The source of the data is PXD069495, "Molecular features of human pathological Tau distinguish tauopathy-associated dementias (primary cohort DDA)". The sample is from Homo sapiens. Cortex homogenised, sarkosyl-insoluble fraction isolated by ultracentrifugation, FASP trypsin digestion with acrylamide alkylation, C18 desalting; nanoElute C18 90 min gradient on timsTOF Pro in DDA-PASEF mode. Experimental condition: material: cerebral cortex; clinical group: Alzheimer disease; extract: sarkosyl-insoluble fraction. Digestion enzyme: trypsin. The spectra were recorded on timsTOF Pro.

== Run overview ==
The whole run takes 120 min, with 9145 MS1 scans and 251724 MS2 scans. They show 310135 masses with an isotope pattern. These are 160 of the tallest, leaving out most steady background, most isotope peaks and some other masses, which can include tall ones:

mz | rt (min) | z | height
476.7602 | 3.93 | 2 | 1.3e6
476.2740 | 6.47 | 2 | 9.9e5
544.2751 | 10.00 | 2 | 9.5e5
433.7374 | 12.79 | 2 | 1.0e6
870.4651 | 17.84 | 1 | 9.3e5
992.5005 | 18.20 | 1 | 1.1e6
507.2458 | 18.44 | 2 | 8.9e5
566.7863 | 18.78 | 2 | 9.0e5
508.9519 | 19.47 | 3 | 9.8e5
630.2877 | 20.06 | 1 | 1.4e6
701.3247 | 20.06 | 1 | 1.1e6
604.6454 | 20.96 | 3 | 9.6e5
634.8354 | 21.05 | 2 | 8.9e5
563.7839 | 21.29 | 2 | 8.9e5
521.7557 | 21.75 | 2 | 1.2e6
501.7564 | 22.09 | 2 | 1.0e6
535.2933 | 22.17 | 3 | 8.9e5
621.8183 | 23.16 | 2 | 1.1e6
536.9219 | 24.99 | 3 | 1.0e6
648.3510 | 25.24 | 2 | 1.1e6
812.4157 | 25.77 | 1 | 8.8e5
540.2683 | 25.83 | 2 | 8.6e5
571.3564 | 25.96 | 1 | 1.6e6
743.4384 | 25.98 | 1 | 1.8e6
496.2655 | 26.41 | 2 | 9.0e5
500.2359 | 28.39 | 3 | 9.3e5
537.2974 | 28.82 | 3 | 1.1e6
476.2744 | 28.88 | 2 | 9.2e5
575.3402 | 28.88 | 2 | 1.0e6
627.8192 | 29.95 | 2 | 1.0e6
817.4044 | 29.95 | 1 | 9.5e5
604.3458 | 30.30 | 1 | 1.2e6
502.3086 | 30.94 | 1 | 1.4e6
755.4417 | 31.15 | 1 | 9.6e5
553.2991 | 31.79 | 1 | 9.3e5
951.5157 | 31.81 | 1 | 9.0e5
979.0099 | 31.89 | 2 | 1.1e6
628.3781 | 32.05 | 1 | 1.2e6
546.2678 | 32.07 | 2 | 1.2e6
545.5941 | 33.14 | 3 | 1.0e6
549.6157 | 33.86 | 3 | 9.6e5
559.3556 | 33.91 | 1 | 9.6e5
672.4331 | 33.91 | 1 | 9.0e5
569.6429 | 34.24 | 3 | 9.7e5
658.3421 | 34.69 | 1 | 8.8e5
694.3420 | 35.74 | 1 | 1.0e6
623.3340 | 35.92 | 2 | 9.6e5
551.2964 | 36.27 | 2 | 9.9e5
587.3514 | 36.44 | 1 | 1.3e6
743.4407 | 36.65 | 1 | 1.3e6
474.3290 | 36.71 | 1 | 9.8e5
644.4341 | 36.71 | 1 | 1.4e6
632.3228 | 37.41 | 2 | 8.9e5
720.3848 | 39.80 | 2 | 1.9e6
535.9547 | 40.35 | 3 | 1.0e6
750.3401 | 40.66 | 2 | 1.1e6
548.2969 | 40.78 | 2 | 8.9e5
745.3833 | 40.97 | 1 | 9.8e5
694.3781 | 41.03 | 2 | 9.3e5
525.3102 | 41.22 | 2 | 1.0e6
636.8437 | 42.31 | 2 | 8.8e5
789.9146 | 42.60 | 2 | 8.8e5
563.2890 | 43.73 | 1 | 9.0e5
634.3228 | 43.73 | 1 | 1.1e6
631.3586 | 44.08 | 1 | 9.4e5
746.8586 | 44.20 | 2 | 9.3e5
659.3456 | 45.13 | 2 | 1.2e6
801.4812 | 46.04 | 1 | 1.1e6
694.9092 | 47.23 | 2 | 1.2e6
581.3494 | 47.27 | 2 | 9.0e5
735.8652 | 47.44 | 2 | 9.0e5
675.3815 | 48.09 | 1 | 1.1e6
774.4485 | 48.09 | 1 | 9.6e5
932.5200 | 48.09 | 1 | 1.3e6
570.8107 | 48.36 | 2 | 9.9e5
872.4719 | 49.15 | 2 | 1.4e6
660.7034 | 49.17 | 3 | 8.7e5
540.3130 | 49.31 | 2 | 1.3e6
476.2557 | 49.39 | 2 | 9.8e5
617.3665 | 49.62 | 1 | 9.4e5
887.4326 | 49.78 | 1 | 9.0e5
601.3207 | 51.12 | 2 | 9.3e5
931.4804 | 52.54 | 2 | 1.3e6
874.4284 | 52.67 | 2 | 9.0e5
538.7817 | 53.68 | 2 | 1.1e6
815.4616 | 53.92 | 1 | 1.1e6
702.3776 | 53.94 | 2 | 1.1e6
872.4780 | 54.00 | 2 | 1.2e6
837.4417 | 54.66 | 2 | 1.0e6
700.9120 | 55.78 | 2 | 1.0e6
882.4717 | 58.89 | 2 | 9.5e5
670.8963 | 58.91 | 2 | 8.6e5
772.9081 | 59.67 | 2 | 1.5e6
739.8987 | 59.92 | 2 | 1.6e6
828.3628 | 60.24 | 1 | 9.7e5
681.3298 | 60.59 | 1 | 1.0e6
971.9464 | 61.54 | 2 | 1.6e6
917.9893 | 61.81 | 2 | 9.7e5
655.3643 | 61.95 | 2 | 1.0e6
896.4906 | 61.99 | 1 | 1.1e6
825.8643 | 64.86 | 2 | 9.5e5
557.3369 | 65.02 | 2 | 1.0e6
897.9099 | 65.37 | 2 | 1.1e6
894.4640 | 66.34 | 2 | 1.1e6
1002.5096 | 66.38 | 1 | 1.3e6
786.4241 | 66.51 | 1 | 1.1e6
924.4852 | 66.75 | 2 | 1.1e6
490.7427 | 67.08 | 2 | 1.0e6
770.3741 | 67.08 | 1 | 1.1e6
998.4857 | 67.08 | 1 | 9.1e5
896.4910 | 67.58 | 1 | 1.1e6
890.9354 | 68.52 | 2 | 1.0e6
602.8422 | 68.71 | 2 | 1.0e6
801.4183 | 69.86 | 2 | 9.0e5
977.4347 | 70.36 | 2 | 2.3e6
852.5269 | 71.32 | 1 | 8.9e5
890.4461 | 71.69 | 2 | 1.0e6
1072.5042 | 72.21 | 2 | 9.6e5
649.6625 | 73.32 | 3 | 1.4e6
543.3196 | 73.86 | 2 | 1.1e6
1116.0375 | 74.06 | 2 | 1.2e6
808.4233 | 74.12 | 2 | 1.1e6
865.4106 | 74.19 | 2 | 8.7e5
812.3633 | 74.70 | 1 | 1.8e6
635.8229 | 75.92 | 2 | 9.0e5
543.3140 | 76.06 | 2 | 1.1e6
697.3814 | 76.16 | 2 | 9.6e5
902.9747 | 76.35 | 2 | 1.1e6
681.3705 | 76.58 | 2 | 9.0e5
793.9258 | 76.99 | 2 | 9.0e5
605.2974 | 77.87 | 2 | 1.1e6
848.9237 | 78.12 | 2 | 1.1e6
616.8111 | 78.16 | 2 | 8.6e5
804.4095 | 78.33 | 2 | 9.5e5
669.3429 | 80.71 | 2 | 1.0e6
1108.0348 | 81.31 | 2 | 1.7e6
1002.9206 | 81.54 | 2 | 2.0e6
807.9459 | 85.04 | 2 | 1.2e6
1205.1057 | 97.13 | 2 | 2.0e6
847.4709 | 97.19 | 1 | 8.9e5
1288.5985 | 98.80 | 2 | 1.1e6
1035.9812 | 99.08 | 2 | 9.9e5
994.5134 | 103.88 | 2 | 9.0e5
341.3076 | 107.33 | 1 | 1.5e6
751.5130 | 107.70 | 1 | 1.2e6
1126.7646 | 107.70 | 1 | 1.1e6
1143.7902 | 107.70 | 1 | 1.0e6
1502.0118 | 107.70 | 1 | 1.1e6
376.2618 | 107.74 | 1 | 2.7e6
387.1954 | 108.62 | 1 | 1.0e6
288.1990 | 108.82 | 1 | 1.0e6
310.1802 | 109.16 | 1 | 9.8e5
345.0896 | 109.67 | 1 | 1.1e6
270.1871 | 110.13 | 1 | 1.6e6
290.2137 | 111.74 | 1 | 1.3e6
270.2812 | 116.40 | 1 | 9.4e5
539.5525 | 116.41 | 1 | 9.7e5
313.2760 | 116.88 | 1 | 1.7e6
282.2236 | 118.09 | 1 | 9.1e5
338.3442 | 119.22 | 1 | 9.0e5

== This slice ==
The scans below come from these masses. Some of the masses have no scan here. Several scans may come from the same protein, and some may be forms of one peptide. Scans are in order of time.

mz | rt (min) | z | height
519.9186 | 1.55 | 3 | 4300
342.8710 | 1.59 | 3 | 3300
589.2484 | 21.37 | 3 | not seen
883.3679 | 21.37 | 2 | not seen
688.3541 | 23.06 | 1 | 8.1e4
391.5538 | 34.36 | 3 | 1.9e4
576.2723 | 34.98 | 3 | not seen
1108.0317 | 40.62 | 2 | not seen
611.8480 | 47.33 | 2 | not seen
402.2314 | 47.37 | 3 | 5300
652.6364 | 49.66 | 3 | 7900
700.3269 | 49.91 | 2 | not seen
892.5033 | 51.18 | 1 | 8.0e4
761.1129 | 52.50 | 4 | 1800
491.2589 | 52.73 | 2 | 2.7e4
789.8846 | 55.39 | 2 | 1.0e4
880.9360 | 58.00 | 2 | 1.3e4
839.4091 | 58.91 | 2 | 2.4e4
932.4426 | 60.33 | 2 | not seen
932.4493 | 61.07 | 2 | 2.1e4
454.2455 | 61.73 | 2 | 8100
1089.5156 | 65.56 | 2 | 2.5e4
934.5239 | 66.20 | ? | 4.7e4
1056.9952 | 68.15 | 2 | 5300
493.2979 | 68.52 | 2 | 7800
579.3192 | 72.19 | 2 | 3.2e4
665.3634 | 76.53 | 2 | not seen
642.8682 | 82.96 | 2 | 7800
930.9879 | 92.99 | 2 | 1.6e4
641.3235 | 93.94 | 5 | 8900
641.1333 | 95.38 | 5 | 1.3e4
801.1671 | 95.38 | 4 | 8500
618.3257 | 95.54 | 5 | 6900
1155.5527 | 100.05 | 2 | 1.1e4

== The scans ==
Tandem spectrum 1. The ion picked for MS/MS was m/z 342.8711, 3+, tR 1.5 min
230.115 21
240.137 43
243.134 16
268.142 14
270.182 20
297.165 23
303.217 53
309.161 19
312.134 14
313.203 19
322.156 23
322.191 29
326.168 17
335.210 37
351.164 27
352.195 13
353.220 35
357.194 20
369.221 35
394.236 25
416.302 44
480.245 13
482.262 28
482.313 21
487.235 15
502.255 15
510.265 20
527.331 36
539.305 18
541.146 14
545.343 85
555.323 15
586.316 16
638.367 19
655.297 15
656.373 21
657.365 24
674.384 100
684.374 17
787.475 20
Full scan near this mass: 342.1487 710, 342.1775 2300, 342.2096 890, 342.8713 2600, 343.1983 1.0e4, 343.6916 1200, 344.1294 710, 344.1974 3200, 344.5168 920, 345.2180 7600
Fragment ions: 240.137 -> b_2 | 243.134 -> internal LE | 303.217 -> y_2 | 335.210 -> b_3-H2O | 353.220 -> b_3 | 394.236 -> y_6^2+ | 416.302 -> y_3 | 482.262 -> b_4 | 527.331 -> y_4-H2O | 545.343 -> y_4 | 656.373 -> y_5-H2O | 657.365 -> y_5-NH3 | 674.384 -> y_5 | 787.475 -> y_6
Possible identities:
1. (-18.01)-EKLEELKR - leaning, 70%
2. none of these - doubtful, 30%
Protein: Putative RNA-binding protein Luc7-like 2 (LUC7L2, Q9Y383), if the peptide is right

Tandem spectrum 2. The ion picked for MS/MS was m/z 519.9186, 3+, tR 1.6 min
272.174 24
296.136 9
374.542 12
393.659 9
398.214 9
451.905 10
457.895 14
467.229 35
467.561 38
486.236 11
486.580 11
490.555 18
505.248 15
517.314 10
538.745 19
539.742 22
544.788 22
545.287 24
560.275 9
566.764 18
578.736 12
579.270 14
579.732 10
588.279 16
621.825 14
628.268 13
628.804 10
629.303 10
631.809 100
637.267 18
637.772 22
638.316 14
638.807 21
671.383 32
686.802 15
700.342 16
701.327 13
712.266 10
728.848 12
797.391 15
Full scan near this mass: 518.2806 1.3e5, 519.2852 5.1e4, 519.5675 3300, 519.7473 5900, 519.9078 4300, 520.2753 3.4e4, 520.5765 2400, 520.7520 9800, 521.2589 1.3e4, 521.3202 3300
Fragment ions: 296.136 -> b_3 | 467.229 -> y_12^3+ | 467.561 -> y_12^3+ M+1 | 486.236 -> y_13^3+ | 517.314 -> y_5 | 544.788 -> y_10^2+ | 545.287 -> y_10^2+ M+1 | 631.809 -> y_11^2+ | 671.383 -> y_7 | 700.342 -> y_12^2+ | 728.848 -> y_13^2+
Possible identities:
1. TGHC(+71.04)SC(+71.04)RPGVSGVR - fairly confident, 90%
Protein: Laminin subunit beta-2 (LAMB2, P55268)

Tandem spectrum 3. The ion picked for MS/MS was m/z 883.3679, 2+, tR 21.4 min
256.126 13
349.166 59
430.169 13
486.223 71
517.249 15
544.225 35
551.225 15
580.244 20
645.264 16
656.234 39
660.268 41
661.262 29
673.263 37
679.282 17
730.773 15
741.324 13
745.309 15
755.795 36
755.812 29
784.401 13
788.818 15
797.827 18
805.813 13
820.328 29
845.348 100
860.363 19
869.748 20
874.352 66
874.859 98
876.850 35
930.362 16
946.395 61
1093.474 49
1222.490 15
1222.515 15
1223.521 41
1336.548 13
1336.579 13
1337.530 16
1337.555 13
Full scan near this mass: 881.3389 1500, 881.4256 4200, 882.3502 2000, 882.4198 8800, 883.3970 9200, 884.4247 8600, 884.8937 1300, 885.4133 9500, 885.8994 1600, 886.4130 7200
Fragment ions: 256.126 -> b_3 | 349.166 -> y_2 | 430.169 -> b_4 | 486.223 -> y_3 | 544.225 -> b_5 | 645.264 -> a_6 | 656.234 -> b_6-NH3 | 660.268 -> y_4 | 673.263 -> b_6 | 755.795 -> y_11^2+ | 797.827 -> y_12-NH3^2+ | 820.328 -> b_7 | 845.348 -> y_6 | 874.352 -> precursor-H2O^2+ | 874.859 -> precursor-NH3^2+ | 946.395 -> y_7 | 1093.474 -> y_8 | 1222.515 -> y_9 | 1336.548 -> y_10 | 1337.555 -> y_10 M+1
Possible identities:
1. GPTC(+71.04)NEFTGQC(+71.04)HC(+71.04)R - confident, 99%
Protein: Laminin subunit beta-2 (LAMB2, P55268)

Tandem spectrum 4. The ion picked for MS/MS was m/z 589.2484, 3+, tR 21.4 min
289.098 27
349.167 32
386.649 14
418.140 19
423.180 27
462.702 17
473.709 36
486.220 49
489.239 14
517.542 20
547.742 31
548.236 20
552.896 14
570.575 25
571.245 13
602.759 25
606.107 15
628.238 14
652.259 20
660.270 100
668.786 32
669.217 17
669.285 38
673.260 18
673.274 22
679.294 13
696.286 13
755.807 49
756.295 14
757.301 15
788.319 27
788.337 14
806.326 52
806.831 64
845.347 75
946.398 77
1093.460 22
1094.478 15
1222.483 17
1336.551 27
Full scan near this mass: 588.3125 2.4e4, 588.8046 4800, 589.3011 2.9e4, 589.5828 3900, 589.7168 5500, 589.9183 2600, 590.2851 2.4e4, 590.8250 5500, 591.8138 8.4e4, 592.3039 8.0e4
The same neutral mass as scan 3, in a different charge state and at about the same time. Shared peaks include scan 3's y_2, y_3, y_4, y_6, y_7, y_8, y_10 and y_11^2+.
Fragment ions: 289.098 -> internal C(+71.04)N | 349.167 -> y_2 | 418.140 -> internal C(+71.04)NE | 423.180 -> y_6^2+ | 473.709 -> y_7^2+ | 486.220 -> y_3 | 602.759 -> y_9-H2O^2+ | 660.270 -> y_4 | 668.786 -> y_10^2+ | 669.285 -> y_10^2+ M+1 | 673.260 -> b_6 | 755.807 -> y_11^2+ | 788.337 -> y_5 | 806.326 -> y_12^2+ | 806.831 -> y_12^2+ M+1 | 845.347 -> y_6 | 946.398 -> y_7 | 1093.460 -> y_8 | 1336.551 -> y_10
Possible identities:
1. GPTC(+71.04)NEFTGQC(+71.04)HC(+71.04)R - confident, 99%
Protein: Laminin subunit beta-2 (LAMB2, P55268)

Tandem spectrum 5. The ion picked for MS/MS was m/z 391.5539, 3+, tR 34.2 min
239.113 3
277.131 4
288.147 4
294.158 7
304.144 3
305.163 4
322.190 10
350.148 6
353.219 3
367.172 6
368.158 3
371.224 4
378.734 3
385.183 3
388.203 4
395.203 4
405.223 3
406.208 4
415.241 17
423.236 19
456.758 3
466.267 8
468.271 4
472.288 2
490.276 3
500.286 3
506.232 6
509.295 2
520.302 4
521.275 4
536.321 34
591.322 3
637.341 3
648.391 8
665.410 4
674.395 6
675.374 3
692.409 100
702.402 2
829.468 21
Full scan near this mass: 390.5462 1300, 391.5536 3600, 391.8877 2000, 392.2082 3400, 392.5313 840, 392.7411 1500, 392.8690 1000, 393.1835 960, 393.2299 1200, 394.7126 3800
Fragment ions: 322.190 -> b_3 | 395.203 -> y_3 | 405.223 -> b_4-H2O | 423.236 -> b_4 | 506.232 -> y_4-H2O | 521.275 -> y_9-H2O^2+ | 536.321 -> b_5 | 637.341 -> y_5
Possible identities:
1. IHATLLEYGR - fairly confident, 90%
Protein: Coiled-coil domain-containing protein 93 (CCDC93, Q567U6)

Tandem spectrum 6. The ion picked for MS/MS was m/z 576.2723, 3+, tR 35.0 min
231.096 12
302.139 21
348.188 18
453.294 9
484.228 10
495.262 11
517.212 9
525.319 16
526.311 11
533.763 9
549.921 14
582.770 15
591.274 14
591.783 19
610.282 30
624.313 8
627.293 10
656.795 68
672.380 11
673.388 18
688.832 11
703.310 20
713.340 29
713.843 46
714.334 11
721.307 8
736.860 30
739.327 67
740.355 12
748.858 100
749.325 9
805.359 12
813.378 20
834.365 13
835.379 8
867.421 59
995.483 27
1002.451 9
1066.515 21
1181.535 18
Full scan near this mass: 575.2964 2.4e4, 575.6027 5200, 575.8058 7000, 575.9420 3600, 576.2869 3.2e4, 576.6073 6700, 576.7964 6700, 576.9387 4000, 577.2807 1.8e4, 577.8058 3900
Fragment ions: 231.096 -> b_2 | 302.139 -> b_3 | 348.188 -> y_3 | 495.262 -> y_4 | 533.763 -> y_9^2+ | 582.770 -> y_10-NH3^2+ | 591.274 -> y_10^2+ | 610.282 -> y_5 | 656.795 -> y_11^2+ | 713.340 -> y_12^2+ | 713.843 -> y_12^2+ M+1 | 721.307 -> y_6-H2O | 739.327 -> y_6 | 748.858 -> y_13^2+ | 813.378 -> y_14^2+ | 867.421 -> y_7 | 995.483 -> y_8 | 1066.515 -> y_9 | 1181.535 -> y_10
Possible identities:
1. TEALMDAQKEDFNSK - confident, 99%
Protein: Laminin subunit beta-2 (LAMB2, P55268)

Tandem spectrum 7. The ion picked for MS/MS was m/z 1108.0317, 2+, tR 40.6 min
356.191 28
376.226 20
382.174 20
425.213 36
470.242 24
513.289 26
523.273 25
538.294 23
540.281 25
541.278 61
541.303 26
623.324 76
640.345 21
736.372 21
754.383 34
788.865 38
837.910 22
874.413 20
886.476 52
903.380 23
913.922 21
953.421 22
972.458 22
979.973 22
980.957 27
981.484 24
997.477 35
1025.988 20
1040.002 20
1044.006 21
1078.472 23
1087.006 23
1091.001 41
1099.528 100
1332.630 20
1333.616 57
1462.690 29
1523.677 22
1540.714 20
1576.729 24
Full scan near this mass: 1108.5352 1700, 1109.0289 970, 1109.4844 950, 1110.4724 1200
Fragment ions: 356.191 -> b_4 | 376.226 -> y_4 | 470.242 -> b_5 | 523.273 -> b_6-H2O | 541.278 -> b_6 | 623.324 -> b_7-NH3 | 640.345 -> b_7 | 736.372 -> b_8-H2O | 754.383 -> b_8 | 837.910 -> y_15^2+ | 886.476 -> y_8 | 979.973 -> y_18^2+ | 997.477 -> b_10 | 1025.988 -> b_20-H2O^2+ | 1044.006 -> y_19^2+ | 1099.528 -> precursor-NH3^2+ | 1333.616 -> y_12
Possible identities:
1. GAQVNAVNQN(+0.98)GC(+71.04)TPLHYAASK - fairly confident, 95%
Protein: 26S proteasome non-ATPase regulatory subunit 10 (PSMD10, O75832)

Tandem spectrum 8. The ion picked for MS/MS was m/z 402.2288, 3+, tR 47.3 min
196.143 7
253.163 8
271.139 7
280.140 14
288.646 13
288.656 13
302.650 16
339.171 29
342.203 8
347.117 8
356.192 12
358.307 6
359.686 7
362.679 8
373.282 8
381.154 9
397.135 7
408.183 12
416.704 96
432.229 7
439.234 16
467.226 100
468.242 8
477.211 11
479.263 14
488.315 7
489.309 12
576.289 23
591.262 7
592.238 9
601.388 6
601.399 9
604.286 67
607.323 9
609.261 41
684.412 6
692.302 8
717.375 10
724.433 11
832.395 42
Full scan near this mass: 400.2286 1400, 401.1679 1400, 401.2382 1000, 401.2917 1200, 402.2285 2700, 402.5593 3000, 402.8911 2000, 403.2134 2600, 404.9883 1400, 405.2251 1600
Fragment ions: 302.650 -> b_5^2+ | 339.171 -> b_3 | 342.203 -> internal LDL | 373.282 -> y_3 | 408.183 -> b_7-NH3^2+ | 416.704 -> b_7^2+ | 439.234 -> a_4 | 467.226 -> b_4 | 479.263 -> internal HLDL | 488.315 -> y_4 | 576.289 -> a_5 | 601.388 -> y_5 | 604.286 -> b_5 | 717.375 -> b_6 | 832.395 -> b_7
Possible identities:
1. QLD(-18.01)QHLDLLK - leaning, 75%
2. none of these - doubtful, 25%
Protein: Laminin subunit beta-2 (LAMB2, P55268), if the peptide is right

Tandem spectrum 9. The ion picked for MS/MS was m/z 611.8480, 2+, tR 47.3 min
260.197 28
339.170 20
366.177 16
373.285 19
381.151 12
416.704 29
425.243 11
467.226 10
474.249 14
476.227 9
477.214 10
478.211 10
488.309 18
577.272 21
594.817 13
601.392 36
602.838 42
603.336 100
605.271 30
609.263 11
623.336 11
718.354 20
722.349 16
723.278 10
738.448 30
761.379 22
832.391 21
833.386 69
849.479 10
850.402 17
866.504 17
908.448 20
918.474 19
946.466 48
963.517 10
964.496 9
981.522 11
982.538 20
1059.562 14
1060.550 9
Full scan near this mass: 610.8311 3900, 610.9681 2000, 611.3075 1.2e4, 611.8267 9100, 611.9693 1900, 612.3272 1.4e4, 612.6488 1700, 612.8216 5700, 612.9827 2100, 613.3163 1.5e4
Fragment ions: 260.197 -> y_2 | 339.170 -> b_3-H2O | 366.177 -> internal HLD | 373.285 -> y_3 | 381.151 -> internal DQH | 416.704 -> b_7-H2O^2+ | 425.243 -> y_7-NH3^2+ | 467.226 -> b_4-H2O | 488.309 -> y_4 | 601.392 -> y_5 | 602.838 -> precursor-H2O^2+ | 603.336 -> precursor-NH3^2+ | 605.271 -> b_5-NH3 | 718.354 -> b_6-NH3 | 738.448 -> y_6 | 832.391 -> b_7-H2O | 833.386 -> b_7-NH3 | 849.479 -> y_7-NH3 | 850.402 -> b_7 | 866.504 -> y_7 | 946.466 -> b_8-NH3 | 963.517 -> y_8-H2O | 964.496 -> y_8-NH3 | 981.522 -> y_8 | 1059.562 -> b_9-NH3
Possible identities:
1. QLDQHLDLLK - confident, 99%
Protein: Laminin subunit beta-2 (LAMB2, P55268)

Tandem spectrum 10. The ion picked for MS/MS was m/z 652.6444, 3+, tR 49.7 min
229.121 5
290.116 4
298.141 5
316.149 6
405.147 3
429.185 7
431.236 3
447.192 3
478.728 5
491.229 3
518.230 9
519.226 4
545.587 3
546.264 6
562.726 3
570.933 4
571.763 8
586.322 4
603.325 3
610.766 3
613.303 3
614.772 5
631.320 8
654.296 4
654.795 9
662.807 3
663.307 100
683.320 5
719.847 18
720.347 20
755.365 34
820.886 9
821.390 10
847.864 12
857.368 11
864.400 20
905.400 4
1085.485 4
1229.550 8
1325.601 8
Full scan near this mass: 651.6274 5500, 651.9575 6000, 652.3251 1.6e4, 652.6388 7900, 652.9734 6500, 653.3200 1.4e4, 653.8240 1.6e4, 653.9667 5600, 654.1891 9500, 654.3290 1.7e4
Fragment ions: 229.121 -> b_2 | 290.116 -> internal SMA | 298.141 -> b_3-H2O | 316.149 -> b_3 | 429.185 -> y_6^2+ | 431.236 -> y_3 | 447.192 -> b_4 | 478.728 -> y_7^2+ | 518.230 -> b_5 | 546.264 -> y_4 | 613.303 -> b_6-H2O | 614.772 -> y_10^2+ | 631.320 -> b_6 | 654.296 -> y_11-H2O^2+ | 654.795 -> y_11-NH3^2+ | 663.307 -> y_11^2+ | 683.320 -> y_5 | 719.847 -> y_12^2+ | 720.347 -> y_12^2+ M+1 | 755.365 -> y_13^2+ | 820.886 -> y_14^2+ | 821.390 -> y_14^2+ M+1 | 857.368 -> y_6 | 864.400 -> y_15^2+ | 1325.601 -> y_11
Possible identities:
1. DLSMALPSGQVC(+71.04)HDQQR - confident, 99%
Protein: NCK-interacting protein with SH3 domain (NCKIPSD, Q9NZQ3)

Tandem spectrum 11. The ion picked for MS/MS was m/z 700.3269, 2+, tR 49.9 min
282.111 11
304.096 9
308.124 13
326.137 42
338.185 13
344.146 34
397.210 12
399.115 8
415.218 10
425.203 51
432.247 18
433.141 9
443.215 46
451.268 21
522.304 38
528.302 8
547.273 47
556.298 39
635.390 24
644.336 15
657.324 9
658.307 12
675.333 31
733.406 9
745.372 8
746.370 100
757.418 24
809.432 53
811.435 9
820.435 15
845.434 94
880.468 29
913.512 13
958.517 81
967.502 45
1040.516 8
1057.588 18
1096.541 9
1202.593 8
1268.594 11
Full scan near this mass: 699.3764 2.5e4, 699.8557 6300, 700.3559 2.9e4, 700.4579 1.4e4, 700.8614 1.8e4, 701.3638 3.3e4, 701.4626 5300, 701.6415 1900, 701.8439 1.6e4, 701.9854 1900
Fragment ions: 304.096 -> b_3 | 433.141 -> b_4 | 451.268 -> y_3 | 522.304 -> y_4 | 635.390 -> y_5 | 809.432 -> y_6 | 880.468 -> y_7 | 967.502 -> y_8 | 1096.541 -> y_9 | 1268.594 -> y_11
Possible identities:
1. MGDESAC(+71.04)IAYIR - confident, 99%
Protein: Calcium/calmodulin-dependent protein kinase type II subunit alpha (CAMK2A, Q9UQM7)

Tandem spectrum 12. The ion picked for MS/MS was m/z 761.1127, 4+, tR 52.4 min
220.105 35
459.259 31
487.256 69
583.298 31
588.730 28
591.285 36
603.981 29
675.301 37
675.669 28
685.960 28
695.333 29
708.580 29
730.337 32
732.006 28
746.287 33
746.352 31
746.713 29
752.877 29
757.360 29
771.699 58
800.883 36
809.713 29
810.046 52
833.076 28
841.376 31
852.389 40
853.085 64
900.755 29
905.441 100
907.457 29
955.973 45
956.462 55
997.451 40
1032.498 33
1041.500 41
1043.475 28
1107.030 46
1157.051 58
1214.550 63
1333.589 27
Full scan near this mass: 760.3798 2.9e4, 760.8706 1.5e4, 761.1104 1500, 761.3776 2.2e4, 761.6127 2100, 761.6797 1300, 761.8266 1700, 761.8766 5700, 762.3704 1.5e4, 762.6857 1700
Fragment ions: 459.259 -> a_5 | 487.256 -> b_5 | 675.301 -> y_11^2+ | 675.669 -> y_17^3+ | 730.337 -> b_7 | 809.713 -> y_21^3+ | 810.046 -> y_21^3+ M+1 | 852.389 -> y_22^3+ | 905.441 -> y_15^2+ | 955.973 -> y_16^2+ | 1032.498 -> y_18-H2O^2+ | 1041.500 -> y_18^2+ | 1214.550 -> b_12-H2O
Possible identities:
1. ASTNIQDTEGNTPLHLAC(+71.04)DEERVEEAK - fairly confident, 90%
Protein: 26S proteasome non-ATPase regulatory subunit 10 (PSMD10, O75832)

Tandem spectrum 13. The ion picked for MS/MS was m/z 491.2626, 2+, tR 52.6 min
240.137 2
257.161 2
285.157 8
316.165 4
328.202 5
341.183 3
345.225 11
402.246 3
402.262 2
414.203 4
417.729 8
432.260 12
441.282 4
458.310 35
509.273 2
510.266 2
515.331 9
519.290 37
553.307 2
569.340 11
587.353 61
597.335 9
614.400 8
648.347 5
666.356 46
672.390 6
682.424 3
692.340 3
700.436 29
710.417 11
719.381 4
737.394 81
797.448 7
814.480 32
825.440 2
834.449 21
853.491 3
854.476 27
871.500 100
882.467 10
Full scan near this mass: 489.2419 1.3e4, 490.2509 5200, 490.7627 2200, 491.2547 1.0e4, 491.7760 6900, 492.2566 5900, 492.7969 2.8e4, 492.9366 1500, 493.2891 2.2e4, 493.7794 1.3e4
Fragment ions: 316.165 -> b_3 | 417.729 -> y_8^2+ | 432.260 -> y_4 | 519.290 -> y_5 | 648.347 -> y_6-H2O | 666.356 -> y_6 | 719.381 -> y_7-H2O | 737.394 -> y_7 | 834.449 -> y_8
Possible identities:
1. FPAFSGISR - confident, 99%
Protein: Biliverdin reductase A (BLVRA, P53004)

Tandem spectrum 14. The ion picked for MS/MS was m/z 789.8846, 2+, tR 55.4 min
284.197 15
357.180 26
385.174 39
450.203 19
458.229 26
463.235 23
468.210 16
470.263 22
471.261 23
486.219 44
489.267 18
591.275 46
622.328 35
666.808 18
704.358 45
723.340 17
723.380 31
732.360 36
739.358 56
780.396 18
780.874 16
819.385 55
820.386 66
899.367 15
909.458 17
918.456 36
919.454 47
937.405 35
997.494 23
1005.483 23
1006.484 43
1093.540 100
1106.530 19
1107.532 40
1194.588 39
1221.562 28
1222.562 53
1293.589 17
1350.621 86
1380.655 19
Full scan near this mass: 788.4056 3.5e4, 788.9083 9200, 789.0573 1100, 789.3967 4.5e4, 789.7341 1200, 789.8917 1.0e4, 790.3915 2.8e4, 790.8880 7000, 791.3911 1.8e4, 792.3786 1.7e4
Fragment ions: 357.180 -> a_4 | 385.174 -> b_4 | 468.210 -> b_5-H2O | 486.219 -> b_5 | 622.328 -> y_6 | 723.380 -> y_7 | 739.358 -> y_14^2+ | 780.874 -> precursor-H2O^2+ | 909.458 -> y_8 | 1093.540 -> y_10 | 1194.588 -> y_11 | 1380.655 -> y_13
Possible identities:
1. TPGETPSWTGSGFVR - confident, 99%
Protein: Laminin subunit beta-2 (LAMB2, P55268)

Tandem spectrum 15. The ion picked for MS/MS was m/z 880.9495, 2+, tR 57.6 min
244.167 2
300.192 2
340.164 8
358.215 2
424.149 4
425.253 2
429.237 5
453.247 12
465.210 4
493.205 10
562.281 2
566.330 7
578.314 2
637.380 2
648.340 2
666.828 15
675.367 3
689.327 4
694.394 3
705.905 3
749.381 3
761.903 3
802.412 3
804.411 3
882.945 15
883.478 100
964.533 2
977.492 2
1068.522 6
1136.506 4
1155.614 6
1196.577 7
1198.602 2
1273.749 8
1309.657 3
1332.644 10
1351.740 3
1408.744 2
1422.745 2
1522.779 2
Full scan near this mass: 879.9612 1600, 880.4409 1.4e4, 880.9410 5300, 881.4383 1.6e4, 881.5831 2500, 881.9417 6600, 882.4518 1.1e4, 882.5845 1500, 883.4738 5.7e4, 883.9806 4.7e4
Fragment ions: 300.192 -> b_3 | 429.237 -> b_4 | 666.828 -> y_12^2+ | 749.381 -> y_6 | 977.492 -> y_8 | 1332.644 -> y_12
Possible identities:
1. SVLEPGNSEVSLVC(+71.04)EK - leaning, 65%
2. none of these - doubtful, 35%
Protein: RNA-binding protein RO60 (RO60, P10155), if the peptide is right

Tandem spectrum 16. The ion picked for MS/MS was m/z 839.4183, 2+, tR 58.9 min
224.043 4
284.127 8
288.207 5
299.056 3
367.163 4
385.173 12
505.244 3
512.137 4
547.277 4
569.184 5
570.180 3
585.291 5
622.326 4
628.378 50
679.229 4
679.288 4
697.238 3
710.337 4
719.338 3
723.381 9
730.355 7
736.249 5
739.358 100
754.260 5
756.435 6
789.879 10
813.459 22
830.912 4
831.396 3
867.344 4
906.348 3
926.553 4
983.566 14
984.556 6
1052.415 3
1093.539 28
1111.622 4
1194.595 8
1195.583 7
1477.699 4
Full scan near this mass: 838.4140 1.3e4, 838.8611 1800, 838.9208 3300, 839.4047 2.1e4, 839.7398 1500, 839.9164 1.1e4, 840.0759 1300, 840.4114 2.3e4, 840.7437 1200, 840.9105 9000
Relative to scan 14, the neutral mass is about 99.07 Da heavier. Recurring here: that scan's y_6, y_7, y_10, y_11 and y_14^2+. Shifted by that mass: that scan's b_5 to 585.291 (b_6 here).
Fragment ions: 385.173 -> internal TPGE | 547.277 -> y_10^2+ | 585.291 -> b_6 | 622.326 -> y_6 | 723.381 -> y_7 | 730.355 -> y_14-H2O^2+ | 739.358 -> y_14^2+ | 789.879 -> y_15^2+ | 830.912 -> precursor-NH3^2+ | 1093.539 -> y_10 | 1194.595 -> y_11 | 1477.699 -> y_14
Possible identities:
1. VTPGETPSWTGSGFVR - fairly confident, 90%
Protein: Laminin subunit beta-2 (LAMB2, P55268)

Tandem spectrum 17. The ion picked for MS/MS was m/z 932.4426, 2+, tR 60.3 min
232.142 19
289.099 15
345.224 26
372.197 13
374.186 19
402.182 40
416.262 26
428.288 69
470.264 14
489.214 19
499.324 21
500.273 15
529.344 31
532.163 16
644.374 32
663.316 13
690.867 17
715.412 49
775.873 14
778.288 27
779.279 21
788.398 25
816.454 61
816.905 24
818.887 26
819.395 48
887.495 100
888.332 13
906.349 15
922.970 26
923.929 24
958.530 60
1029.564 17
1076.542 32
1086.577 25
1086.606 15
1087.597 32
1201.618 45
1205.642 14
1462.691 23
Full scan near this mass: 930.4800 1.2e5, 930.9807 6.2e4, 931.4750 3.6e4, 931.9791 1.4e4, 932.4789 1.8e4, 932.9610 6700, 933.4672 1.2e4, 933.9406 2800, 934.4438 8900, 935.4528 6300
Fragment ions: 232.142 -> y_2 | 289.099 -> b_3 | 345.224 -> y_3 | 374.186 -> a_4 | 402.182 -> b_4 | 416.262 -> y_4 | 489.214 -> b_5 | 529.344 -> y_5 | 644.374 -> y_6 | 715.412 -> y_7 | 778.288 -> b_7 | 788.398 -> y_16^2+ | 816.454 -> y_8 | 816.905 -> y_17^2+ | 887.495 -> y_9 | 888.332 -> b_9-H2O | 906.349 -> b_9 | 923.929 -> precursor-NH3^2+ | 958.530 -> y_10 | 1029.564 -> y_11 | 1086.577 -> y_12 | 1201.618 -> y_13 | 1462.691 -> y_15
Possible identities:
1. C(+71.04)GGLSC(+71.04)N(+0.98)GAAATADLALGR - confident, 99%
Protein: Laminin subunit beta-2 (LAMB2, P55268)

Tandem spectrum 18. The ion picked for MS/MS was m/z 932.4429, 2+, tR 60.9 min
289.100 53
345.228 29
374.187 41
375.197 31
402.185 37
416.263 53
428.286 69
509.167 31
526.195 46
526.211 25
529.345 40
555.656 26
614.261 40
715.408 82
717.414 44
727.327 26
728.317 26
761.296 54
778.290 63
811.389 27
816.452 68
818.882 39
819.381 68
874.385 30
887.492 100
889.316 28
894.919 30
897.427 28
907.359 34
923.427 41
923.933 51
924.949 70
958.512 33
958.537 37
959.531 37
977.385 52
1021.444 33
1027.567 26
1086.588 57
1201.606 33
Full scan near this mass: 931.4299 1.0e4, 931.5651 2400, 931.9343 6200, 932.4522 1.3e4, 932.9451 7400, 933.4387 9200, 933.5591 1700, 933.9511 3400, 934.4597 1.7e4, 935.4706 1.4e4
Same precursor as scan 17. Recurring here: that scan's y_4, y_5, y_7, y_8, y_9, y_10, y_12 and y_13.
Fragment ions: 289.100 -> b_3 | 345.228 -> y_3 | 374.187 -> a_4 | 402.185 -> b_4 | 416.263 -> y_4 | 529.345 -> y_5 | 715.408 -> y_7 | 778.290 -> b_7 | 816.452 -> y_8 | 887.492 -> y_9 | 889.316 -> b_9-NH3 | 923.427 -> precursor-H2O^2+ | 923.933 -> precursor-NH3^2+ | 958.537 -> y_10 | 977.385 -> b_10 | 1086.588 -> y_12 | 1201.606 -> y_13
Possible identities:
1. C(+71.04)GGLSC(+71.04)N(+0.98)GAAATADLALGR - confident, 99%
Protein: Laminin subunit beta-2 (LAMB2, P55268)

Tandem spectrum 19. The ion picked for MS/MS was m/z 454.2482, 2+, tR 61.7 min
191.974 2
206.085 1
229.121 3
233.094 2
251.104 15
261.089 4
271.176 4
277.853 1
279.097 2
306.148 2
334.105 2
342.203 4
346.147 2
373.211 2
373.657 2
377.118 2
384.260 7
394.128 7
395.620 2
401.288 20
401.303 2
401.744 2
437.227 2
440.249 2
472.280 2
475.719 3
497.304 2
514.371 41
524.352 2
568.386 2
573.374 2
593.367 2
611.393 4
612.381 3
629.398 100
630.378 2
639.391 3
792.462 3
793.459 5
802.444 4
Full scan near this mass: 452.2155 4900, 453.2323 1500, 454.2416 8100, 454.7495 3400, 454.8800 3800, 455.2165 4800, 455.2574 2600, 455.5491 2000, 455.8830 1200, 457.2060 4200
Fragment ions: 251.104 -> a_2 | 261.089 -> b_2-H2O | 271.176 -> y_2-NH3 | 279.097 -> b_2 | 342.203 -> internal DLL | 384.260 -> y_3-NH3 | 394.128 -> b_3 | 401.288 -> y_3 | 514.371 -> y_4 | 611.393 -> y_5-H2O | 629.398 -> y_5 | 792.462 -> y_6
Possible identities:
1. DYDLLLR - confident, 98%
Protein: Laminin subunit beta-2 (LAMB2, P55268)

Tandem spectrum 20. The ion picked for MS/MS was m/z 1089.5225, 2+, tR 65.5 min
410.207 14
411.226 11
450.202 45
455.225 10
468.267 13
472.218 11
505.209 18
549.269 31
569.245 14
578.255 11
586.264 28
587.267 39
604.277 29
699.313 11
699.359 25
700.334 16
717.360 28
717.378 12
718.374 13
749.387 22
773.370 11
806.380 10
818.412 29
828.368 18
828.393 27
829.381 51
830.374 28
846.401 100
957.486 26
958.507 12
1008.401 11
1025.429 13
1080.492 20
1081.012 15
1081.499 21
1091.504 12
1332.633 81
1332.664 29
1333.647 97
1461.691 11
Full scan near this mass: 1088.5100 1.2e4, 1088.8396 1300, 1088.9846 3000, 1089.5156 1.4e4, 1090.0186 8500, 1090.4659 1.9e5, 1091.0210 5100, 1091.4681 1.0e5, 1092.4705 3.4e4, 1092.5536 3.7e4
Fragment ions: 450.202 -> y_3 | 505.209 -> b_5 | 549.269 -> y_4 | 586.264 -> b_6-H2O | 604.277 -> b_6 | 700.334 -> b_7-NH3 | 717.360 -> b_7 | 749.387 -> y_6 | 818.412 -> a_8 | 828.393 -> b_8-H2O | 829.381 -> b_8-NH3 | 846.401 -> b_8 | 1081.012 -> precursor-NH3^2+ | 1461.691 -> y_13
Possible identities:
1. MTANSVLEPGNSEVSLVC(+71.04)EK - fairly confident, 90%
Protein: RNA-binding protein RO60 (RO60, P10155)

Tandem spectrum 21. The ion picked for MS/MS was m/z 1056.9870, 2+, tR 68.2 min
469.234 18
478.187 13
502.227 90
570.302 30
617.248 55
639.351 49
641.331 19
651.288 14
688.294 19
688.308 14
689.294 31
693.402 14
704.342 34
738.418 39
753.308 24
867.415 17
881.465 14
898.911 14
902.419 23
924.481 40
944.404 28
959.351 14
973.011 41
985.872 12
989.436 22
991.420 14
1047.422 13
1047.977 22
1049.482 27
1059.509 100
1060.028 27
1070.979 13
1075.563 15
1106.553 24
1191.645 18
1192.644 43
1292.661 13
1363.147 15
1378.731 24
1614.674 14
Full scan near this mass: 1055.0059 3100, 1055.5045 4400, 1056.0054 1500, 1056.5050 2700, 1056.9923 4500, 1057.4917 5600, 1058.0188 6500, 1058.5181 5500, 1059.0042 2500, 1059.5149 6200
Fragment ions: 502.227 -> y_4 | 617.248 -> y_5 | 688.294 -> y_6 | 704.342 -> b_6 | 902.419 -> y_8 | 989.436 -> b_9-H2O | 991.420 -> y_18-H2O^2+ | 1047.977 -> precursor-H2O^2+ | 1049.482 -> y_9
Possible identities:
1. LIVC(+71.04)GM(+15.99)TSN(+0.98)GFTIADPDDR - leaning, 80%
2. none of these - doubtful, 20%
Protein: RNA-binding protein RO60 (RO60, P10155), if the peptide is right

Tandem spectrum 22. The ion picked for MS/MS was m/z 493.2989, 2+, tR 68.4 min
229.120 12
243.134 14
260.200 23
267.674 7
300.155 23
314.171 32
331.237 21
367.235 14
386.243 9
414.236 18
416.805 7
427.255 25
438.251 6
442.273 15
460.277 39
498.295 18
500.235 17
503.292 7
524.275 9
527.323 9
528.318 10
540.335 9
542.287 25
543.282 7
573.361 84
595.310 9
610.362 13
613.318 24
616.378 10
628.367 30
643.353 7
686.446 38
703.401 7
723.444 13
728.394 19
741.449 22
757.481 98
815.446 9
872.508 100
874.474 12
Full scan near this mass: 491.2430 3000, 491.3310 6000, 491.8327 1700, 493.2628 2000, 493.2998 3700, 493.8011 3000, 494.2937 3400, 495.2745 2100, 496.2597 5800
Fragment ions: 229.120 -> b_2 | 243.134 -> internal LE | 260.200 -> y_2 | 300.155 -> b_3 | 314.171 -> internal LEA | 331.237 -> y_3 | 427.255 -> internal ALLE | 442.273 -> y_4-H2O | 460.277 -> y_4 | 573.361 -> y_5 | 686.446 -> y_6 | 757.481 -> y_7 | 872.508 -> y_8
Possible identities:
1. LDALLEALK - confident, 99%
Protein: Laminin subunit beta-2 (LAMB2, P55268)

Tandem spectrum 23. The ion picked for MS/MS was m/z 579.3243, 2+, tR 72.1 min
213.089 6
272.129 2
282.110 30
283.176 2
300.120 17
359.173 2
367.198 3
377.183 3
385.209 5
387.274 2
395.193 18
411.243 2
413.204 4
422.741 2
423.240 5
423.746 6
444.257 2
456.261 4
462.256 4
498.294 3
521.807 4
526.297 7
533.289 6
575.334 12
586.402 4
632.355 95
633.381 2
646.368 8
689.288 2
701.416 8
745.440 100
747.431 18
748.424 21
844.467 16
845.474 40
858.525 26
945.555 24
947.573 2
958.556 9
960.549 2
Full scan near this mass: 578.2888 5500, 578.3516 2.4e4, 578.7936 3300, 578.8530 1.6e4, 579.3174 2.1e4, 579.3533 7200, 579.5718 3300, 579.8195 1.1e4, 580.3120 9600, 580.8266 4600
Fragment ions: -
Possible identities: not identified

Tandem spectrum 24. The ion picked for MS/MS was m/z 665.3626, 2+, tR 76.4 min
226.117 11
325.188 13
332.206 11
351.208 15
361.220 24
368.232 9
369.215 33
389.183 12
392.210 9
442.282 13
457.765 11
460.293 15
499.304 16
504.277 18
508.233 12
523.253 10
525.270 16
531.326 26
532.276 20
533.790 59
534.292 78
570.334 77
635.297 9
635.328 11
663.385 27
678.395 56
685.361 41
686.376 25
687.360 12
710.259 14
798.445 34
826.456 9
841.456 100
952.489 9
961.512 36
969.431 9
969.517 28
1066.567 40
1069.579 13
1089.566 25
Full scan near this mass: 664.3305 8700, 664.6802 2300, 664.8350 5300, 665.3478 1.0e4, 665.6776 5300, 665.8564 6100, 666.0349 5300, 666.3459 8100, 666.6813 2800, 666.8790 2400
Fragment ions: 325.188 -> internal GGIP | 368.232 -> y_3-NH3 | 369.215 -> b_3 | 442.282 -> y_4 | 499.304 -> y_5 | 504.277 -> a_4 | 532.276 -> b_4 | 570.334 -> y_6 | 685.361 -> y_7 | 798.445 -> y_8 | 961.512 -> y_9 | 1089.566 -> y_10
Possible identities:
1. (+26.02)-ITQYLDAGGIPR - fairly confident, 85%
2. none of these - doubtful, 15%
Protein: Calcium/calmodulin-dependent protein kinase type II subunit alpha (CAMK2A, Q9UQM7)

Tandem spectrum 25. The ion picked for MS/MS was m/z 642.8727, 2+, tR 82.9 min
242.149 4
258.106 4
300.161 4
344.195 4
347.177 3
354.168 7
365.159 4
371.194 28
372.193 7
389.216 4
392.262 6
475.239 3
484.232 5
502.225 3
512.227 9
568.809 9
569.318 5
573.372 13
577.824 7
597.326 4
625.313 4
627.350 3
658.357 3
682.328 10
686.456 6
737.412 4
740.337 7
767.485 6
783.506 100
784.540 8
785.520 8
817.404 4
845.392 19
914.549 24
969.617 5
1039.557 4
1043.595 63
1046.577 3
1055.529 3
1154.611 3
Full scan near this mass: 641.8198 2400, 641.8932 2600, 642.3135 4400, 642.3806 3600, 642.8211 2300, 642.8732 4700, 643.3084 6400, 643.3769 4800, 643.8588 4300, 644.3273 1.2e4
Fragment ions: 242.149 -> b_2 | 258.106 -> internal QE | 354.168 -> b_3-NH3 | 371.194 -> b_3 | 392.262 -> y_7^2+ | 484.232 -> b_4-H2O | 502.225 -> b_4 | 573.372 -> y_5 | 577.824 -> y_10-NH3^2+ | 686.456 -> y_6 | 783.506 -> y_7 | 914.549 -> y_8 | 1043.595 -> y_9 | 1154.611 -> y_10-NH3
Possible identities:
1. LQEMPLTALLR - confident, 99%
Protein: RNA-binding protein RO60 (RO60, P10155)

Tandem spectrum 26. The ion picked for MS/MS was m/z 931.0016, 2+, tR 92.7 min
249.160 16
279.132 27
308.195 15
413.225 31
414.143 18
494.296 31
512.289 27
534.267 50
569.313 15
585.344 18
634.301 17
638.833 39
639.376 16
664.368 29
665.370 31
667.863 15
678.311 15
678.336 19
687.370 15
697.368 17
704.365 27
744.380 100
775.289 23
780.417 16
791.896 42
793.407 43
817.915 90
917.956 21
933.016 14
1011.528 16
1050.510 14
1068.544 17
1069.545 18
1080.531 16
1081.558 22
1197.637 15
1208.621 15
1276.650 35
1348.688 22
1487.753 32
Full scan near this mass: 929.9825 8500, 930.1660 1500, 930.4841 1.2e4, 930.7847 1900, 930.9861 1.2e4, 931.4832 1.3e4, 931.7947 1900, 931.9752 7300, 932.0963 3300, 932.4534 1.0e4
Fragment ions: 585.344 -> b_5 | 638.833 -> y_11^2+ | 664.368 -> y_6 | 665.370 -> b_6-NH3 | 744.380 -> y_13^2+ | 793.407 -> y_7 | 817.915 -> y_14^2+ | 1080.531 -> y_9 | 1197.637 -> b_10 | 1276.650 -> y_11 | 1487.753 -> y_13
Possible identities:
1. LIFPNPVC(+71.04)LEPGISYK - fairly confident, 90%
Protein: Laminin subunit beta-2 (LAMB2, P55268)

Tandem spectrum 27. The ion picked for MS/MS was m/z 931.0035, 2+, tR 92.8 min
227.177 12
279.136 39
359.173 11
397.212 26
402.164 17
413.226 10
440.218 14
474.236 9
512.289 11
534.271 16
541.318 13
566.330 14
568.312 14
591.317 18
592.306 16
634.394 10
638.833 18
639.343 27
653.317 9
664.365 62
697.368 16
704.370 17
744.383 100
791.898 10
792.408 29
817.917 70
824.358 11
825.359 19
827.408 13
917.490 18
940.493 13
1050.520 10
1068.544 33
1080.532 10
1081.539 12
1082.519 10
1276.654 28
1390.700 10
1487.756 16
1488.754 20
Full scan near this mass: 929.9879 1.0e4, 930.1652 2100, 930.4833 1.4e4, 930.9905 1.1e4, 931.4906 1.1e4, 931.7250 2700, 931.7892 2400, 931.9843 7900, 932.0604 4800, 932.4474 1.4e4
The same precursor as scan 26 and at about the same time. Shared peaks include that scan's y_6, y_9, y_11, y_11^2+, y_13, y_13^2+ and y_14^2+.
Fragment ions: 227.177 -> b_2 | 359.173 -> internal FPN | 397.212 -> y_3 | 568.312 -> b_5-NH3 | 638.833 -> y_11^2+ | 664.365 -> y_6 | 744.383 -> y_13^2+ | 817.917 -> y_14^2+ | 1080.532 -> y_9 | 1081.539 -> y_9 M+1 | 1276.654 -> y_11 | 1390.700 -> y_12 | 1487.756 -> y_13 | 1488.754 -> y_13 M+1
Possible identities:
1. LIFPNPVC(+71.04)LEPGISYK - fairly confident, 90%
Protein: Laminin subunit beta-2 (LAMB2, P55268)

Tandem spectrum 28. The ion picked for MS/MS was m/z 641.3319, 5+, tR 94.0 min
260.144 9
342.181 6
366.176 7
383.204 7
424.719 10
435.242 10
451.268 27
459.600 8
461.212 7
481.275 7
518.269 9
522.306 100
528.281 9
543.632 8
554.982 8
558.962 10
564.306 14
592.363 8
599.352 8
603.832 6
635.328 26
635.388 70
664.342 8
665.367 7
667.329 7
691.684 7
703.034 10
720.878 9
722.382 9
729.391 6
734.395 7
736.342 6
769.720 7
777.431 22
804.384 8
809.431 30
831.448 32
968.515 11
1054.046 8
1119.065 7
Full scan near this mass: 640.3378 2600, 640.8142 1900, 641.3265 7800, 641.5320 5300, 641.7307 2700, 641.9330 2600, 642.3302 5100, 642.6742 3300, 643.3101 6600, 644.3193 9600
Relative to scan 11, this peptide measures about 1802.98 Da heavier. The peaks in common include that scan's y_3, y_4, y_5 and y_6.
Fragment ions: 383.204 -> b_7^2+ | 424.719 -> b_8-H2O^2+ | 435.242 -> b_12^3+ | 451.268 -> y_3 | 522.306 -> y_4 | 564.306 -> b_15^3+ | 603.832 -> b_11^2+ | 635.388 -> y_5 | 664.342 -> b_6 | 703.034 -> b_19^3+ | 720.878 -> b_13^2+ | 729.391 -> internal PHIHLM | 777.431 -> b_14^2+ | 809.431 -> y_6 | 1054.046 -> b_19^2+
Possible identities:
1. N(+0.98)SKPVHTTILNPHIHLMGDESAC(+71.04)IAYIR - leaning, 75%
2. NSKPVHTTILN(+0.98)PHIHLMGDESAC(+71.04)IAYIR - doubtful, 10%
3. none of these - doubtful, 15%
Protein: Calcium/calmodulin-dependent protein kinase type II subunit alpha (CAMK2A, Q9UQM7)

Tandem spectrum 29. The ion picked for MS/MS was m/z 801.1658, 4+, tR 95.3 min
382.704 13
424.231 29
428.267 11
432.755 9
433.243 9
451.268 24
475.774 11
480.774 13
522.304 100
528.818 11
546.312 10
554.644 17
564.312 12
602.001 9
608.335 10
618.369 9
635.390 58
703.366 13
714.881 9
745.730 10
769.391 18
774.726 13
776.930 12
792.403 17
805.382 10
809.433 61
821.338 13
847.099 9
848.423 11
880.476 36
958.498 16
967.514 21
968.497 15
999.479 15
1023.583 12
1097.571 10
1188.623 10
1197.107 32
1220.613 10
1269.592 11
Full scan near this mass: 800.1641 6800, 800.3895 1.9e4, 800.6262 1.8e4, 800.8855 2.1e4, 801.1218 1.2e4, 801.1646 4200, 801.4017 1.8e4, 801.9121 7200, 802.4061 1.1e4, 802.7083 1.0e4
Compared with scan 11, this peptide measures about 1801.99 Da heavier. Recurring here: that scan's y_3, y_4, y_5, y_6, y_7 and y_8.
Fragment ions: 382.704 -> b_7^2+ | 424.231 -> b_8-H2O^2+ | 451.268 -> y_3 | 480.774 -> b_9-H2O^2+ | 522.304 -> y_4 | 546.312 -> b_10^2+ | 618.369 -> y_5-NH3 | 635.390 -> y_5 | 745.730 -> b_20^3+ | 774.726 -> b_21^3+ | 776.930 -> b_14^2+ | 792.403 -> y_6-NH3 | 809.433 -> y_6 | 847.099 -> y_22^3+ | 848.423 -> b_8-NH3 | 880.476 -> y_7 | 967.514 -> y_8 | 1188.623 -> b_11-NH3 | 1197.107 -> b_22^2+
Possible identities:
1. NSKPVHTTILNPHIHLMGDESAC(+71.04)IAYIR - fairly confident, 90%
Protein: Calcium/calmodulin-dependent protein kinase type II subunit alpha (CAMK2A, Q9UQM7)

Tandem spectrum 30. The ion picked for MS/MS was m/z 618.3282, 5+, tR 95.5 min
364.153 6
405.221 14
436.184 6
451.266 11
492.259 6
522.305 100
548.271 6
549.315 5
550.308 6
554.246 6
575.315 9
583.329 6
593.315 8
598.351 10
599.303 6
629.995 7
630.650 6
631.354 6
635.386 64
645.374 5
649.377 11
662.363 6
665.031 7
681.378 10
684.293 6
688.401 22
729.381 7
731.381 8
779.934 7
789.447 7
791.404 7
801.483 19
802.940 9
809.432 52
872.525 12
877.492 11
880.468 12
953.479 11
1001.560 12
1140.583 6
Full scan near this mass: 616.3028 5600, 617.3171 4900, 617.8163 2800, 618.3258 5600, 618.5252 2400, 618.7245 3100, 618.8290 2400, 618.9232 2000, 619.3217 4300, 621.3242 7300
Against scan 29, this peptide measures about 114.03 Da lighter. Shared peaks include scan 29's y_3, y_4, y_5, y_6 and y_7.
Fragment ions: 405.221 -> y_6^2+ | 451.266 -> y_3 | 522.305 -> y_4 | 549.315 -> b_5 | 635.386 -> y_5 | 729.381 -> internal PHIHLM | 779.934 -> b_14-NH3^2+ | 809.432 -> y_6 | 880.468 -> y_7
Possible identities:
1. SKPVHTTILNPHIHLMGDESAC(+71.04)IAYIR - tentative, 60%
2. none of these - tentative, 40%
Protein: Calcium/calmodulin-dependent protein kinase type II subunit alpha (CAMK2A, Q9UQM7), if the peptide is right

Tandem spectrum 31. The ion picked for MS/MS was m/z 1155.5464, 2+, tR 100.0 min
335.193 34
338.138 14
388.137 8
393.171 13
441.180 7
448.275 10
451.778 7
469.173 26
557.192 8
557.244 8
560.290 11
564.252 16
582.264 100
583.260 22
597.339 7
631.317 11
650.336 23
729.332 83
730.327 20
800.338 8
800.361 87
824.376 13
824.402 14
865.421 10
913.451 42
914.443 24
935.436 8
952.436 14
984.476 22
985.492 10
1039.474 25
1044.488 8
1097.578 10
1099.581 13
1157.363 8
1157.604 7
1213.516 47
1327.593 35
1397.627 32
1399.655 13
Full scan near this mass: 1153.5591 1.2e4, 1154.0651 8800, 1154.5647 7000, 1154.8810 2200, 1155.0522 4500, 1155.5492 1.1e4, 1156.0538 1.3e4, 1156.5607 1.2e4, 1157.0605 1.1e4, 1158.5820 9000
Fragment ions: 335.193 -> y_3 | 338.138 -> b_3 | 441.180 -> a_4 | 448.275 -> y_4 | 469.173 -> b_4 | 560.290 -> internal PMLFA | 564.252 -> b_5-H2O | 582.264 -> b_5 | 650.336 -> y_6 | 729.332 -> b_6 | 800.361 -> b_7 | 824.376 -> y_7 | 913.451 -> b_8 | 952.436 -> y_8 | 984.476 -> b_9 | 1039.474 -> y_9 | 1097.578 -> b_10 | 1213.516 -> y_10 | 1397.627 -> y_12
Possible identities:
1. (-17.03)-QEPMLFALAIC(+71.04)SQC(+71.04)SDISTK - confident, 99%
Protein: RNA-binding protein RO60 (RO60, P10155)

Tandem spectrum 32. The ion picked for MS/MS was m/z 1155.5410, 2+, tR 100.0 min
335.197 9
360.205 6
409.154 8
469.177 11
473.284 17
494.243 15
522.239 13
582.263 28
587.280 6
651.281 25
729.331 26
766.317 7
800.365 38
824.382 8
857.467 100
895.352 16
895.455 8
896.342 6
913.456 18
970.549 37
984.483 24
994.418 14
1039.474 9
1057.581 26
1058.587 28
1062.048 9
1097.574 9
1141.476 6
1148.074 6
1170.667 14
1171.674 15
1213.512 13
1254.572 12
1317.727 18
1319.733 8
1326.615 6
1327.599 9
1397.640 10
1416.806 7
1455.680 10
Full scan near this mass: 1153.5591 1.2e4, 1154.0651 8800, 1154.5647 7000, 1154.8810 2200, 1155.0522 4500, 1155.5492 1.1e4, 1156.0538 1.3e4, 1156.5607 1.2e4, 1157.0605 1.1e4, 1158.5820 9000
The same precursor as scan 31 and at about the same time. Shared peaks include that scan's b_8, b_9, b_10, y_3, y_7, y_9, y_10 and y_12.
Fragment ions: 335.197 -> y_3 | 469.177 -> b_4 | 582.263 -> b_5 | 729.331 -> b_6 | 800.365 -> b_7 | 824.382 -> y_7 | 895.455 -> b_8-H2O | 913.456 -> b_8 | 984.483 -> b_9 | 1039.474 -> y_9 | 1097.574 -> b_10 | 1213.512 -> y_10 | 1254.572 -> b_11-NH3 | 1326.615 -> y_11 | 1397.640 -> y_12
Possible identities:
1. (-17.03)-QEPMLFALAIC(+71.04)SQC(+71.04)SDISTK - confident, 99%
Protein: RNA-binding protein RO60 (RO60, P10155)
Likely co-fragmented peptide: GMYGIENEVFLSLPC(+71.04)ILNAR (2+, m/z 1155.58): 409.154 -> b_4 | 473.284 -> y_4 | 522.239 -> b_5 | 651.281 -> b_6 | 857.467 -> y_7 | 970.549 -> y_8 | 1057.581 -> y_9 | 1170.667 -> y_10 | 1416.806 -> y_12

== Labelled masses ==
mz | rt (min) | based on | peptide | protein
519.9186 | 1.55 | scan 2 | TGHC(+71.04)SC(+71.04)RPGVSGVR | LAMB2
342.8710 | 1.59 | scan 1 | (-18.01)-EKLEELKR (uncertain) | LUC7L2, if the peptide is right
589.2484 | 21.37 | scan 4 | GPTC(+71.04)NEFTGQC(+71.04)HC(+71.04)R | LAMB2
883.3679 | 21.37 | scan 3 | GPTC(+71.04)NEFTGQC(+71.04)HC(+71.04)R | LAMB2
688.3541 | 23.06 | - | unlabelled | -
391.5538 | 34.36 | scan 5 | IHATLLEYGR | CCDC93
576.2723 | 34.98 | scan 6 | TEALMDAQKEDFNSK | LAMB2
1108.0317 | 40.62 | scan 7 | GAQVNAVNQN(+0.98)GC(+71.04)TPLHYAASK | PSMD10
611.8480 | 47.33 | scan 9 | QLDQHLDLLK | LAMB2
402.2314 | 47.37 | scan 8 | QLD(-18.01)QHLDLLK (uncertain) | LAMB2, if the peptide is right
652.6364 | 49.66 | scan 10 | DLSMALPSGQVC(+71.04)HDQQR | NCKIPSD
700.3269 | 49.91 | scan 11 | MGDESAC(+71.04)IAYIR | CAMK2A
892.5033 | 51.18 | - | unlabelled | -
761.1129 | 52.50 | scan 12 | ASTNIQDTEGNTPLHLAC(+71.04)DEERVEEAK | PSMD10
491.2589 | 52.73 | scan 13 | FPAFSGISR | BLVRA
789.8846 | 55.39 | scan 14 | TPGETPSWTGSGFVR | LAMB2
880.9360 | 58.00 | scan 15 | SVLEPGNSEVSLVC(+71.04)EK (uncertain) | RO60, if the peptide is right
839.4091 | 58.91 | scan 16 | VTPGETPSWTGSGFVR | LAMB2
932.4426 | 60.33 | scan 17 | C(+71.04)GGLSC(+71.04)N(+0.98)GAAATADLALGR | LAMB2
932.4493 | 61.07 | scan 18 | C(+71.04)GGLSC(+71.04)N(+0.98)GAAATADLALGR | LAMB2
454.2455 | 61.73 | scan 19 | DYDLLLR | LAMB2
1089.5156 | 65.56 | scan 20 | MTANSVLEPGNSEVSLVC(+71.04)EK | RO60
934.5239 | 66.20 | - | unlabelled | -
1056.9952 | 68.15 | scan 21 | LIVC(+71.04)GM(+15.99)TSN(+0.98)GFTIADPDDR (uncertain) | RO60, if the peptide is right
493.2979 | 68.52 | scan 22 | LDALLEALK | LAMB2
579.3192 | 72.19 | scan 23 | unlabelled | -
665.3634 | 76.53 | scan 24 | (+26.02)-ITQYLDAGGIPR | CAMK2A
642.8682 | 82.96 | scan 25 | LQEMPLTALLR | RO60
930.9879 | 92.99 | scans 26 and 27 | LIFPNPVC(+71.04)LEPGISYK | LAMB2
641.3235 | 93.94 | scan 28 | N(+0.98)SKPVHTTILNPHIHLMGDESAC(+71.04)IAYIR (site uncertain) | CAMK2A
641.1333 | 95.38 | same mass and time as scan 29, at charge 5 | NSKPVHTTILNPHIHLMGDESAC(+71.04)IAYIR | CAMK2A
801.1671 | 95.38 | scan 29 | NSKPVHTTILNPHIHLMGDESAC(+71.04)IAYIR | CAMK2A
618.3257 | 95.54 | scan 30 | SKPVHTTILNPHIHLMGDESAC(+71.04)IAYIR (uncertain) | CAMK2A, if the peptide is right
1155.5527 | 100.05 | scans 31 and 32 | (-17.03)-QEPMLFALAIC(+71.04)SQC(+71.04)SDISTK | RO60

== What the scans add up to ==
- Scans 2, 3, 4, 6, 9, 14, 16, 17, 18, 19, 22, 26 and 27: 10 peptides of Laminin subunit beta-2 (LAMB2, P55268). These scans cover residues 586-601, 620-626, 675-690, 1104-1117, 1159-1172, 1313-1322, 1368-1382, 1437-1455 and 1663-1671 of its 1798 residues. Scan 8 may belong here too.
- Scans 7 and 12: 2 peptides of 26S proteasome non-ATPase regulatory subunit 10 (PSMD10, O75832). These scans cover residues 96-116 and 163-189 of its 226 residues.
- Scans 11, 24, 28 and 29: 3 peptides of Calcium/calmodulin-dependent protein kinase type II subunit alpha (CAMK2A, Q9UQM7). These scans cover residues 406-445 of its 478 residues. Scan 30 may belong here too.
- Scans 20, 25, 31 and 32: 3 peptides of RNA-binding protein RO60 (RO60, P10155). These scans cover residues 89-108, 273-283 and 288-307 of its 538 residues. Scans 15 and 21 may belong here too.